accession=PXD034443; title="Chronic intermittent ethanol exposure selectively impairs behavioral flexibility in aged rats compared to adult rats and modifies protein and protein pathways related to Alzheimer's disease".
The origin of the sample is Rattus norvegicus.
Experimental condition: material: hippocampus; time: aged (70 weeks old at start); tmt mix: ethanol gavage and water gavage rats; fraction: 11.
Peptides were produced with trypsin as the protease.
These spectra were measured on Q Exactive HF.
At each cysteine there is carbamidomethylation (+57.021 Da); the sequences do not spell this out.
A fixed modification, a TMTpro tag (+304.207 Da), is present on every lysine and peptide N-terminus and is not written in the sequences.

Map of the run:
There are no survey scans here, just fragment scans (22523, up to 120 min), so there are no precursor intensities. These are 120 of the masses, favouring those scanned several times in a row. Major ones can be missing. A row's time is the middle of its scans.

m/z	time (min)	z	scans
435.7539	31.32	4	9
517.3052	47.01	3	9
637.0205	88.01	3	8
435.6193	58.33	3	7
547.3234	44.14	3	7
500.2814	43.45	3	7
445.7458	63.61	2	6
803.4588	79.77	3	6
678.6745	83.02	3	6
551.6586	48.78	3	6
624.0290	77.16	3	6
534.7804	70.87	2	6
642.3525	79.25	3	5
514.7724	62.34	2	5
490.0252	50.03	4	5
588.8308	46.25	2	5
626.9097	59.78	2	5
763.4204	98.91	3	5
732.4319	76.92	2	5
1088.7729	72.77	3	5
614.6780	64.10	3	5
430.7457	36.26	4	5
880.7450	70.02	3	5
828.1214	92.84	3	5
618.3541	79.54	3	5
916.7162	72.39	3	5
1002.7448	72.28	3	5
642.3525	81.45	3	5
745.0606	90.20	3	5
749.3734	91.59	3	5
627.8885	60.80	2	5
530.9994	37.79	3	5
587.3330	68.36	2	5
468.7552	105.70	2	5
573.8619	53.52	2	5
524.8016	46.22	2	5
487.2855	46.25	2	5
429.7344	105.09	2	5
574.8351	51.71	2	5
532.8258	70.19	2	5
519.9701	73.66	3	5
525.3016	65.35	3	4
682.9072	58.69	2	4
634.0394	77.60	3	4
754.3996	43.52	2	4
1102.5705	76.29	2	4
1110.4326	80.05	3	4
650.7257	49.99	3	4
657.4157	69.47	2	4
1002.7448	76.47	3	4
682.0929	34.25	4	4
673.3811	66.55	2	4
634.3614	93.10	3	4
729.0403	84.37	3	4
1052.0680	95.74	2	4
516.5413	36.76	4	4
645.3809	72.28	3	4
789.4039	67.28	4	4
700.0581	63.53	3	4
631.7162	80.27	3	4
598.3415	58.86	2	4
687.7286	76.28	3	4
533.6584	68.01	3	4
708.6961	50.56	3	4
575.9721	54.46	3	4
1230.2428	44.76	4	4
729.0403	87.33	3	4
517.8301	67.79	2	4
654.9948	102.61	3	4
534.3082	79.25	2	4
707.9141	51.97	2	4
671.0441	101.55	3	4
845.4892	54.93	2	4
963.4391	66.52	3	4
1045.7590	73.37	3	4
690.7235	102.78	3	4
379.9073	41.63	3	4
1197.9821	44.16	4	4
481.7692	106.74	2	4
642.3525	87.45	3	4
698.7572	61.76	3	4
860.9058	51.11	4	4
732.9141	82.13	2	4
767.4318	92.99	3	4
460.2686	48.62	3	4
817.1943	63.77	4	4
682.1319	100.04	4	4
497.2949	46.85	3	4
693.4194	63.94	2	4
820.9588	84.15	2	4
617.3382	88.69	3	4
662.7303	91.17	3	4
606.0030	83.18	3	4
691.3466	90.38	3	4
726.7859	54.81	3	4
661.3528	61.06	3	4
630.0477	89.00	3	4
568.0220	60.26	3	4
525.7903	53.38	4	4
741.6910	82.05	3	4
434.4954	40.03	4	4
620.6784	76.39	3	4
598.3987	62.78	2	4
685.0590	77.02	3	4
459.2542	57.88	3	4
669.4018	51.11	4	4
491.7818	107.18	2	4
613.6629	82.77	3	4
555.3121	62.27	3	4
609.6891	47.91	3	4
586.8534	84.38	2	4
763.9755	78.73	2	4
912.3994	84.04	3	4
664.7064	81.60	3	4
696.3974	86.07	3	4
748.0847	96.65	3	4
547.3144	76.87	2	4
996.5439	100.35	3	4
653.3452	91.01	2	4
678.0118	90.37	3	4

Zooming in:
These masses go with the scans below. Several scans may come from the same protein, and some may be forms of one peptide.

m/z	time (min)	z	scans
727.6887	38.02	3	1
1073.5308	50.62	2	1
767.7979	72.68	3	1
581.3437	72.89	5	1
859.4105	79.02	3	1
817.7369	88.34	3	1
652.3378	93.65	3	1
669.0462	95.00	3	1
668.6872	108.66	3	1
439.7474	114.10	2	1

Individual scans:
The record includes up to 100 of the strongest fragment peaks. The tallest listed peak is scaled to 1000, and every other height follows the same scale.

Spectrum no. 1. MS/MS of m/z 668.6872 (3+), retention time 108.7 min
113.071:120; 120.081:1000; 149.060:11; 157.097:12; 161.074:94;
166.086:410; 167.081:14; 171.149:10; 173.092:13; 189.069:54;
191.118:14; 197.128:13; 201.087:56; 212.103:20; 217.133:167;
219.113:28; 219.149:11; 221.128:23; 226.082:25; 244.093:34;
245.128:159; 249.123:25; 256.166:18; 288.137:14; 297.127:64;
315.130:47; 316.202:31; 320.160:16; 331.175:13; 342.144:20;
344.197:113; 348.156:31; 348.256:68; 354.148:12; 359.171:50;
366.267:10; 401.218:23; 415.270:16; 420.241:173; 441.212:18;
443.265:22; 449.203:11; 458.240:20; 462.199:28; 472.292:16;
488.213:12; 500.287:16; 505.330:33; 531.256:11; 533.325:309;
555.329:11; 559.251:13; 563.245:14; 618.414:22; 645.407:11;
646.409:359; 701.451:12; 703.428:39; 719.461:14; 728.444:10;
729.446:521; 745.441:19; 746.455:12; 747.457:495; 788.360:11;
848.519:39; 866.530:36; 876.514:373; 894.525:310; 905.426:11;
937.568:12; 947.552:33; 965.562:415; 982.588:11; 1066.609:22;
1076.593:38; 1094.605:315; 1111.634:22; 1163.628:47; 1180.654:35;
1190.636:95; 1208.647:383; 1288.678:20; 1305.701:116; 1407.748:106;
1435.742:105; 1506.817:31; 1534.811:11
Fragment annotation:
  120.081 immonium F
  157.097 int VG
  161.074 int GM-CO
  166.086 y1
  173.092 int AE-CO
  189.069 int GM
  191.118 int FA-CO
  201.087 int AE
  212.103 int NP
  217.133 int PF-CO
  219.113 int FA
  221.128 int TF-CO
  226.082 int EN-H2O
  244.093 int EN
  245.128 int PF
  249.123 int TF
  256.166 int VVG
  288.137 int VGM
  297.127 y2
  315.130 int AEN
  320.160 int TFA
  344.197 int PFV
  348.156 int FAE
  354.148 y3
  359.171 int NPF
  420.241 b1
  443.265 int PFVV
  449.203 int TFAE
  458.240 int NPFV
  462.199 int FAEN
  488.213 int ENPF
  500.287 int PFVVG
  505.330 a2
  533.325 b2
  618.414 a3
  646.409 b3
  719.461 a4
  729.446 b4-H2O
  747.457 b4
  866.530 a5
  876.514 b5-H2O
  894.525 b5
  937.568 a6
  947.552 b6-H2O
  965.562 b6
  1066.609 a7
  1076.593 b7-H2O
  1094.605 b7
  1180.654 a8
  1190.636 b8-H2O
  1208.647 b8
  1288.678 b9-NH3
  1305.701 b9
  1435.742 b10-NH3
  1534.811 b11-NH3
Ranked matches: {"DILTFAENPFVVGMF": "99%"}

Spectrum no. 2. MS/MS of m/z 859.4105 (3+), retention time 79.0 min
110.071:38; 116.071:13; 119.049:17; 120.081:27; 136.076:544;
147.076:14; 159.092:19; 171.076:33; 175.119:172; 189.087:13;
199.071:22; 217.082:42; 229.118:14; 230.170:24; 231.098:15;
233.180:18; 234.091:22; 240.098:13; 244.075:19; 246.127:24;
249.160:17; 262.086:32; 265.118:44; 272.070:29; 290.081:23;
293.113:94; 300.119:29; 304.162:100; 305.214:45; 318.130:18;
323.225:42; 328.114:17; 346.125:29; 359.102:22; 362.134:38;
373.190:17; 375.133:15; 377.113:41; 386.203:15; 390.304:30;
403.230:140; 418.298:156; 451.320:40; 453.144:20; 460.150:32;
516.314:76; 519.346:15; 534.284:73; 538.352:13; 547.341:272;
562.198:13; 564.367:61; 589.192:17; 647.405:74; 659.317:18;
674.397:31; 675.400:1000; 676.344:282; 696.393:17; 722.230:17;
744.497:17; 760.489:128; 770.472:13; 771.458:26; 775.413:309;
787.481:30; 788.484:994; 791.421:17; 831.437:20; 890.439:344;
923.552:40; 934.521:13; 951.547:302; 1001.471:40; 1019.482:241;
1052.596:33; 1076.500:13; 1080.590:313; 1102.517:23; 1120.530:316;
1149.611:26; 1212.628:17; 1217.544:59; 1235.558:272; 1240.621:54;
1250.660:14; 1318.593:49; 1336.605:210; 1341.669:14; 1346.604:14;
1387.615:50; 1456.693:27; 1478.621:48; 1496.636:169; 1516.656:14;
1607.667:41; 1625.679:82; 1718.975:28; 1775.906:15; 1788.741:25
Fragment annotation:
  136.076 immonium Y
  175.119 y1
  189.087 int TD-CO
  199.071 int TD-H2O
  217.082 int TD
  229.118 int VE
  231.098 int TE
  234.091 int CT-CO
  244.075 int CT-H2O
  262.086 int CT
  265.118 int YE-CO
  272.070 int EC-H2O
  290.081 int EC
  293.113 int YE
  300.119 int TDT-H2O
  304.162 y2
  305.214 tag ion
  318.130 int TDT
  328.114 int DTE-H2O
  346.125 int DTE
  359.102 int CTD-H2O
  373.190 int VCI
  375.133 int DVC
  377.113 int CTD
  386.203 y3-NH3
  390.304 a1
  403.230 y3
  418.298 b1
  453.144 int YEC
  516.314 y4
  519.346 a2
  547.341 b2
  647.405 a3
  659.317 y5-NH3
  675.400 b3
  676.344 y5
  760.489 a4
  770.472 b4-H2O
  771.458 b4-NH3
  775.413 y6
  788.484 b4
  890.439 y7
  923.552 a5
  934.521 b5-NH3
  951.547 b5
  1001.471 y8-H2O
  1019.482 y8
  1052.596 a6
  1080.590 b6
  1102.517 y9-H2O
  1120.530 y9
  1212.628 a7
  1217.544 y10-H2O
  1235.558 y10
  1240.621 b7
  1318.593 y11-H2O
  1336.605 y11
  1341.669 b8
  1456.693 b9
  1478.621 y12-H2O
  1496.636 y12
  1607.667 y13-H2O
  1625.679 y13
  1788.741 y14
Ranked matches: {"LEQIYECTDTEDVCIVER": "99%"}

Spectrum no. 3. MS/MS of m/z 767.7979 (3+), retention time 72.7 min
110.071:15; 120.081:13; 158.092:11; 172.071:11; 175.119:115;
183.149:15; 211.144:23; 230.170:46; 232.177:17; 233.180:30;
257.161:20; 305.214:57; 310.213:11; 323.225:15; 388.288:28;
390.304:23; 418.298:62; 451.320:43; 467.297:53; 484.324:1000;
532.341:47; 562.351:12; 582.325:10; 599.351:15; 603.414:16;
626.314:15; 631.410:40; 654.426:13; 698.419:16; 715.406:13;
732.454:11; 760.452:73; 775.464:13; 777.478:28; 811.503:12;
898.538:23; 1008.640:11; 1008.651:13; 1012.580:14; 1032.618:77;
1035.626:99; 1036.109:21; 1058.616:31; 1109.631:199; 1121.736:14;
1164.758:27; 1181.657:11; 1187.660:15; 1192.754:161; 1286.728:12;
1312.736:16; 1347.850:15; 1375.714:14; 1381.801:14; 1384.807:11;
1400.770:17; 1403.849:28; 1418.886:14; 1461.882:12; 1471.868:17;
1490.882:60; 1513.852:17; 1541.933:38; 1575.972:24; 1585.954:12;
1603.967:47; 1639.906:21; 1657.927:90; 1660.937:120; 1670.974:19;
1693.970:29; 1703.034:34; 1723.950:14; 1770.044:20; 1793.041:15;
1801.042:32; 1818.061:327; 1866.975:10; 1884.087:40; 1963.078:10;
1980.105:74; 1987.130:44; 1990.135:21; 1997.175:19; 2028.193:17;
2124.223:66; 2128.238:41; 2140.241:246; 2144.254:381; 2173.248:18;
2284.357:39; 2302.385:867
Fragment annotation:
  158.092 y1-NH3
  175.119 y1
  183.149 int PL-CO
  211.144 int PL
  257.161 y2-NH3
  305.214 tag ion
  310.213 int PLV
  390.304 a1
  418.298 b1
  467.297 y4-NH3
  484.324 y4
  532.341 b2
  562.351 int EK
  582.325 y5-NH3
  599.351 y5
  603.414 a3
  626.314 int PNSIVD
  631.410 b3
  698.419 y6
  732.454 a4
  760.452 b4
  775.464 int NVEK
  811.503 y7
  898.538 y8
  1012.580 y9
  1109.631 y10
  1164.758 a5
  1192.754 b5
  1403.849 b7
  1490.882 b8
  1541.933 y11
  1575.972 a9
  1585.954 b9-H2O
  1603.967 b9
  1670.974 y12
  1703.034 b10
  1770.044 y13
  1801.042 b11-NH3
  1818.061 b11
  1884.087 y14
  2028.193 b13
Ranked matches: {"LNVEKPNSIVDPLVR": "99%"}

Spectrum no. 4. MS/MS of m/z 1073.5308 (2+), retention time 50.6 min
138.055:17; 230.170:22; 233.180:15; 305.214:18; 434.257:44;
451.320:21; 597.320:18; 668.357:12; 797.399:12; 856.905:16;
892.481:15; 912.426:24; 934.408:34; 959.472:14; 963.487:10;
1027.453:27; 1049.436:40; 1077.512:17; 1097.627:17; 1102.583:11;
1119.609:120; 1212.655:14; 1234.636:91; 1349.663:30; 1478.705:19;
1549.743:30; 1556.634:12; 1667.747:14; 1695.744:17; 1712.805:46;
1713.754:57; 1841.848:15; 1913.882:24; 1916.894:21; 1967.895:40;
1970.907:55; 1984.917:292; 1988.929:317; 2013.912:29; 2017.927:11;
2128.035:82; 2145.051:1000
Fragment annotation:
  305.214 tag ion
  434.257 b1
  451.320 y1
  597.320 b2
  668.357 b3
  797.399 b4
  856.905 y11^2
  912.426 b5
  1049.436 b6
  1097.627 y6
  1234.636 y7
  1349.663 y8
  1478.705 y9
  1549.743 y10
  1667.747 a11
  1695.744 b11
  1712.805 y11
Ranked matches: {"EYAEDDNIYQQK with a sodium ion in place of a proton (+21.982 Da); the site is not settled": "90%"}

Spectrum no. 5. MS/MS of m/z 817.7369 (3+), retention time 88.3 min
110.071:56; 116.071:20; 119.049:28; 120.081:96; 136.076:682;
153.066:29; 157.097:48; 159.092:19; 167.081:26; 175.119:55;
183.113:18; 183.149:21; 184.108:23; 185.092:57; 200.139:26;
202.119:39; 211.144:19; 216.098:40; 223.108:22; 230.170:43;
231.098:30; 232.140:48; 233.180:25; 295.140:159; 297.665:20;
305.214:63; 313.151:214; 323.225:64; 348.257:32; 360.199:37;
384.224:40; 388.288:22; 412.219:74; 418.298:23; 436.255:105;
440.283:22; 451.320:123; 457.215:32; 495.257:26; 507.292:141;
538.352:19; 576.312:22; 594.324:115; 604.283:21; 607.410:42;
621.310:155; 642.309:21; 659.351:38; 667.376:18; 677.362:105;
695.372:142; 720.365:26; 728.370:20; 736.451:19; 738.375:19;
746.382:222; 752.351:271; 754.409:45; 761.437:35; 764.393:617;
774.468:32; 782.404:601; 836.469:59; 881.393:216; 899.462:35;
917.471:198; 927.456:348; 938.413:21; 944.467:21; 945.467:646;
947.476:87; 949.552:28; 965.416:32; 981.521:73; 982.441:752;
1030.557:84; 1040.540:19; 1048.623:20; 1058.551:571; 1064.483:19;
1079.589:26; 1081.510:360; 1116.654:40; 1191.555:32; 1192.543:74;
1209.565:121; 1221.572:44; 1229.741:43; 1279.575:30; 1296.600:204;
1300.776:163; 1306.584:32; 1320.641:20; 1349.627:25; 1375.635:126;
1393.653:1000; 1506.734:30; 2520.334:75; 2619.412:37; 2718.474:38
Fragment annotation:
  120.081 immonium F
  136.076 immonium Y
  157.097 int PS-CO
  167.081 int PS-H2O
  175.119 y1
  183.149 int LP-CO
  185.092 int PS
  211.144 int LP
  216.098 int SQ
  231.098 int TE
  232.140 y2
  295.140 int PSQ-H2O
  305.214 tag ion
  313.151 int PSQ
  360.199 y3
  412.219 int PSQV
  436.255 b1
  457.215 y4-NH3
  507.292 b2
  576.312 b3-H2O
  594.324 b3
  604.283 y5-NH3
  621.310 y5
  642.309 int PSQVTE
  667.376 a4
  677.362 b4-H2O
  695.372 b4
  752.351 y6
  754.409 a5
  764.393 b5-H2O
  782.404 b5
  881.393 y7
  917.471 a6
  927.456 b6-H2O
  945.467 b6
  965.416 y8-NH3
  982.441 y8
  1030.557 a7
  1040.540 b7-H2O
  1058.551 b7
  1064.483 y9-NH3
  1081.510 y9
  1191.555 y10-H2O
  1192.543 y10-NH3
  1209.565 y10
  1279.575 y11-NH3
  1296.600 y11
  1375.635 y12-H2O
  1393.653 y12
  1506.734 y13
Ranked matches: {"MASTSYLPSQVTEMFNQGR": "99%"}

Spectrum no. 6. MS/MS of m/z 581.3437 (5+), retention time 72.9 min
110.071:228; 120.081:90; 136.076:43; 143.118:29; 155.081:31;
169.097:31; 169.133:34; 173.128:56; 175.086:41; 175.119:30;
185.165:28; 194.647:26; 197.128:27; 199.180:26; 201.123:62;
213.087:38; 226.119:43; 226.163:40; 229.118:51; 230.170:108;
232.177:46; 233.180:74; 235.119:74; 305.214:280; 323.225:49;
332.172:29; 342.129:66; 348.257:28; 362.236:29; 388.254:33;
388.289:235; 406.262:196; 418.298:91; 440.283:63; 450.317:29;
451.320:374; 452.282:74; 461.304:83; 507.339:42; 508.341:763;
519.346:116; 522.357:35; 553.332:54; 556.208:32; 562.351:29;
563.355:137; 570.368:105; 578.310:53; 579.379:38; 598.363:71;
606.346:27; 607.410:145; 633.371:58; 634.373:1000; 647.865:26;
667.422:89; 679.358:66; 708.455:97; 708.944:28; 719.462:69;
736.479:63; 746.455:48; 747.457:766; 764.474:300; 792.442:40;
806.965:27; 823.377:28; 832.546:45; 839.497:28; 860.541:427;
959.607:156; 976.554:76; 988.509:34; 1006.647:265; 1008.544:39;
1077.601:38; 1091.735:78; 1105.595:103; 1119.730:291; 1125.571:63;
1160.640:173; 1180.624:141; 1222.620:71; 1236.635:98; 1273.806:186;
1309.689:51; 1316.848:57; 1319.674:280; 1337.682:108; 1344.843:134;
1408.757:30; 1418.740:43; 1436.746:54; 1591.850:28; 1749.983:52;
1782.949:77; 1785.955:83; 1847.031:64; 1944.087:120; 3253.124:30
Fragment annotation:
  110.071 immonium H
  169.133 int VP-CO
  173.128 int TV-CO
  197.128 int VP
  201.123 int TV
  213.087 int PD
  226.163 y1^2
  229.118 int LD
  235.119 int PH
  305.214 tag ion
  332.172 int PPH
  342.129 int PDE
  406.262 b1
  451.320 y1
  508.341 y2
  519.346 b2
  570.368 int HK
  607.410 y3
  634.373 b3
  667.422 int PHK
  708.455 y4
  719.462 a4
  747.457 b4
  764.474 int PPHK
  806.965 y9^2
  832.546 a5
  839.497 y5
  860.541 b5
  959.607 b6
  976.554 int PPHKPD
  1008.544 int PHKPDE
  1180.624 y8
  1749.983 y10
  1847.031 y11
  1944.087 y12
Ranked matches: {"TLDLLVPPHKPDEMTVGK": "99%"}

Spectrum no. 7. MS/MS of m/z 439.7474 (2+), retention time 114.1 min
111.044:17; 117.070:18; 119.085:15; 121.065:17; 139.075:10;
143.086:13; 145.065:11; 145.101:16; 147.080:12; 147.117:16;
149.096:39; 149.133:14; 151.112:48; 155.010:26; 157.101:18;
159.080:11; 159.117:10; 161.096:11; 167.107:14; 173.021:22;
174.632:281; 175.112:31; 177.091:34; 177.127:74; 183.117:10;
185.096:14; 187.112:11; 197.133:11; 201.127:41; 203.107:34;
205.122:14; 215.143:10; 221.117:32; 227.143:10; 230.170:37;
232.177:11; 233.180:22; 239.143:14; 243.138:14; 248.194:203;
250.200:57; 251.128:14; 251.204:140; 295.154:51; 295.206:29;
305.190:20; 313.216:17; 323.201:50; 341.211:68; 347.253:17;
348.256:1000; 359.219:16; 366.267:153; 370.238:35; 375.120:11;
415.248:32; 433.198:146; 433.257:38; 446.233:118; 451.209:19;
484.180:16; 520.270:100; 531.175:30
Fragment annotation: no ion series assigned
Ranked matches: none found

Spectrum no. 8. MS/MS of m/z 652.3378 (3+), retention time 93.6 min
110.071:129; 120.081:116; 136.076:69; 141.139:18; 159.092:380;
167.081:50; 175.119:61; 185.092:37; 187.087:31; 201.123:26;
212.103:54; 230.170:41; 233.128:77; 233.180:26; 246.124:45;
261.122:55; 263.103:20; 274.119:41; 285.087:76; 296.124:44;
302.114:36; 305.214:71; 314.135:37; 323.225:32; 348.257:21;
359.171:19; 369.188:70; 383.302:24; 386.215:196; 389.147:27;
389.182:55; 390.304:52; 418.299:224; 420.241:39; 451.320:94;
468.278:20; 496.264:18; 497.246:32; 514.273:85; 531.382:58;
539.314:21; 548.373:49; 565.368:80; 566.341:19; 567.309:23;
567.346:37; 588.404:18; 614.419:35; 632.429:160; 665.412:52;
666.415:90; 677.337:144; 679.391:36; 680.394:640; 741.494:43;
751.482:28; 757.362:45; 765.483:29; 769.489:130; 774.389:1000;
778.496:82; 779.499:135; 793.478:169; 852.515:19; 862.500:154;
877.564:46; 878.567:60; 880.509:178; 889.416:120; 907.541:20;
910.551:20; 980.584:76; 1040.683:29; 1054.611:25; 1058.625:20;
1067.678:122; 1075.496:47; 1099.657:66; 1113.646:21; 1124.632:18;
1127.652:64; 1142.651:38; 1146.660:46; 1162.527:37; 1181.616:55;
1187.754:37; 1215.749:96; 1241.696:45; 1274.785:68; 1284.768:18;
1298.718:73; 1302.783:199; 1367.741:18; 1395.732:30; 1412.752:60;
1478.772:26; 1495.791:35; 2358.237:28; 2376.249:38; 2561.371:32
Fragment annotation:
  120.081 immonium F
  136.076 immonium Y
  159.092 immonium W
  175.119 y1
  201.123 int IS
  212.103 int PN
  233.128 int PY-CO
  246.124 int SW-CO
  261.122 int PY
  263.103 int FD
  274.119 int SW
  302.114 int WD
  305.214 tag ion
  369.188 y3-NH3
  386.215 y3
  389.147 int SWD
  389.182 int PYQ
  390.304 a1
  418.299 b1
  496.264 y4-H2O
  497.246 y4-NH3
  514.273 y4
  565.368 b2
  677.337 y5
  680.394 b3
  757.362 y6-NH3
  765.483 a4
  774.389 y6
  793.478 b4
  852.515 a5
  862.500 b5-H2O
  880.509 b5
  889.416 y7
  1075.496 y8
  1162.527 y9
  1181.616 b7
Ranked matches: {"IFDISWDPYQPNR": "99%"}

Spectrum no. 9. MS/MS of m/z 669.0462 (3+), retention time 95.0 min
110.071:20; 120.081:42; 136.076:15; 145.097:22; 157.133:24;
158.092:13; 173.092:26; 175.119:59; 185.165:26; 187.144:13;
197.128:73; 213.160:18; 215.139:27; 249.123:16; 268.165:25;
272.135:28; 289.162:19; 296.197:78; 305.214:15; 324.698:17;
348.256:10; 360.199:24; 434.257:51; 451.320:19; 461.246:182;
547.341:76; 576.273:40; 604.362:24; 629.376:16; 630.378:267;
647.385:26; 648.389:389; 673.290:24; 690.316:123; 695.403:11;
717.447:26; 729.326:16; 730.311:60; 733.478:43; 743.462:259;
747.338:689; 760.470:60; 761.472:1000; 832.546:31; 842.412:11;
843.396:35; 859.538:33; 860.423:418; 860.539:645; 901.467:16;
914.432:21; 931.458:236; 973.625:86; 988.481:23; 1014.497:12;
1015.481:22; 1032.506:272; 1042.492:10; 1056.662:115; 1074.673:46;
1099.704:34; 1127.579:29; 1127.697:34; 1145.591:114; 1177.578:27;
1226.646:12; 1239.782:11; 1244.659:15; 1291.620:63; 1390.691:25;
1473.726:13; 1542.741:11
Fragment annotation:
  145.097 int TA-CO
  158.092 y1-NH3
  173.092 int TA
  175.119 y1
  185.165 int LV-CO
  187.144 int LT-CO
  197.128 int LT-H2O
  213.160 int LV
  215.139 int LT
  272.135 y2-NH3
  289.162 y2
  305.214 tag ion
  360.199 y3
  434.257 b1
  461.246 y4
  547.341 b2
  576.273 y5
  630.378 b3-H2O
  648.389 b3
  673.290 y6-NH3
  690.316 y6
  729.326 y7-H2O
  730.311 y7-NH3
  733.478 a4
  743.462 b4-H2O
  747.338 y7
  761.472 b4
  832.546 a5
  842.412 y8-H2O
  843.396 y8-NH3
  860.423 y8
  860.539 b5
  914.432 y9-NH3
  931.458 y9
  973.625 b6
  1014.497 y10-H2O
  1015.481 y10-NH3
  1032.506 y10
  1056.662 b7-H2O
  1074.673 b7
  1127.579 y11-H2O
  1127.697 b8-H2O
  1145.591 y11
  1226.646 y12-H2O
  1244.659 y12
Ranked matches: {"ELTLVLTAIGNDTANR": "99%"}

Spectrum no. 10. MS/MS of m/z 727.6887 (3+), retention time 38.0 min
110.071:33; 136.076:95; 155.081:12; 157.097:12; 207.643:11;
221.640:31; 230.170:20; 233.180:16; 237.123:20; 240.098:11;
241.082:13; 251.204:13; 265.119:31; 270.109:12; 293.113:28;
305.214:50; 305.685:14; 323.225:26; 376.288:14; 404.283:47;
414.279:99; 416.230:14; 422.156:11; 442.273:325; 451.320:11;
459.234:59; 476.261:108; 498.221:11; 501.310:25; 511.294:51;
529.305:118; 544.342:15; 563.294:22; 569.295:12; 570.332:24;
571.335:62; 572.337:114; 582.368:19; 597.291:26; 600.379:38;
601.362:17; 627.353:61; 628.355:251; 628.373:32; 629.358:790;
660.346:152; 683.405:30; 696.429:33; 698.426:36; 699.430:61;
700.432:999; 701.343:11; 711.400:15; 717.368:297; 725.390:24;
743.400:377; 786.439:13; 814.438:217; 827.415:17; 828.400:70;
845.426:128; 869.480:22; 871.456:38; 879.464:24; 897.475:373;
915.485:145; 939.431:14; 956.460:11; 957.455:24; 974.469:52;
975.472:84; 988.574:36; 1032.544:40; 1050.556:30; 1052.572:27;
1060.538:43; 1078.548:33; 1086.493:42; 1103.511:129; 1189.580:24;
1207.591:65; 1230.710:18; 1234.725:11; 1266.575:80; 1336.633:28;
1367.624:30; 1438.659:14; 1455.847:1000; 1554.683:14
Fragment annotation:
  110.071 immonium H
  136.076 immonium Y
  155.081 int GP
  221.640 b1^2
  237.123 int TY-CO
  265.119 int TY
  293.113 int YE
  305.214 tag ion
  305.685 b3-H2O^2
  414.279 a1
  422.156 int YEE
  442.273 b1
  459.234 y4-NH3
  476.261 y4
  501.310 a2
  511.294 b2-H2O
  529.305 b2
  563.294 y5
  600.379 a3
  628.373 b3
  660.346 y6
  717.368 y7
  725.390 b4-H2O
  743.400 b4
  786.439 a5
  814.438 b5
  827.415 y8-H2O
  828.400 y8-NH3
  845.426 y8
  897.475 b6-H2O
  915.485 b6
  956.460 y9-H2O
  974.469 y9
  1050.556 a7
  1060.538 b7-H2O
  1078.548 b7
  1086.493 y10-NH3
  1103.511 y10
  1189.580 b8-H2O
  1207.591 b8
  1266.575 y11
  1336.633 b9
  1367.624 y12
  1438.659 y13
Ranked matches: {"HSVDATYEEQGPSPGFR": "99%"}

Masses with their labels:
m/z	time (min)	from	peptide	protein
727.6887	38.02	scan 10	HSVDATYEEQGPSPGFR	Cacna1b
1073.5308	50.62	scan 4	EYAEDDNIYQQK with a sodium ion in place of a proton (+21.982 Da); the site is not settled	Otub1
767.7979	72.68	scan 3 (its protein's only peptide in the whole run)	LNVEKPNSIVDPLVR	Plcd3 (rests on one peptide)
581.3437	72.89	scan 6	TLDLLVPPHKPDEMTVGK	Cacna1b
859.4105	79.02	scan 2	LEQIYECTDTEDVCIVER	Wipi2
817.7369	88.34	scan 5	MASTSYLPSQVTEMFNQGR	Wipi2
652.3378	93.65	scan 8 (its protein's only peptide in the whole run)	IFDISWDPYQPNR	Eml6 (rests on one peptide)
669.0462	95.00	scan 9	ELTLVLTAIGNDTANR	Agap2
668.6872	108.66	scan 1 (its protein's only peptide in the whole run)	DILTFAENPFVVGMF	Mast3 (rests on one peptide)
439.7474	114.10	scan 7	not assigned	-

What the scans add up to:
- Scans 2 and 5: 2 peptides of WD repeat domain phosphoinositide-interacting protein 2 (Wipi2, Q6AY57). These scans cover residues 46-63 and 282-300 of its 445 residues.
- Scans 6 and 10: 2 peptides of Voltage-dependent N-type calcium channel subunit alpha-1B (Cacna1b, Q02294). These scans cover residues 1375-1391 and 1836-1853 of its 2336 residues.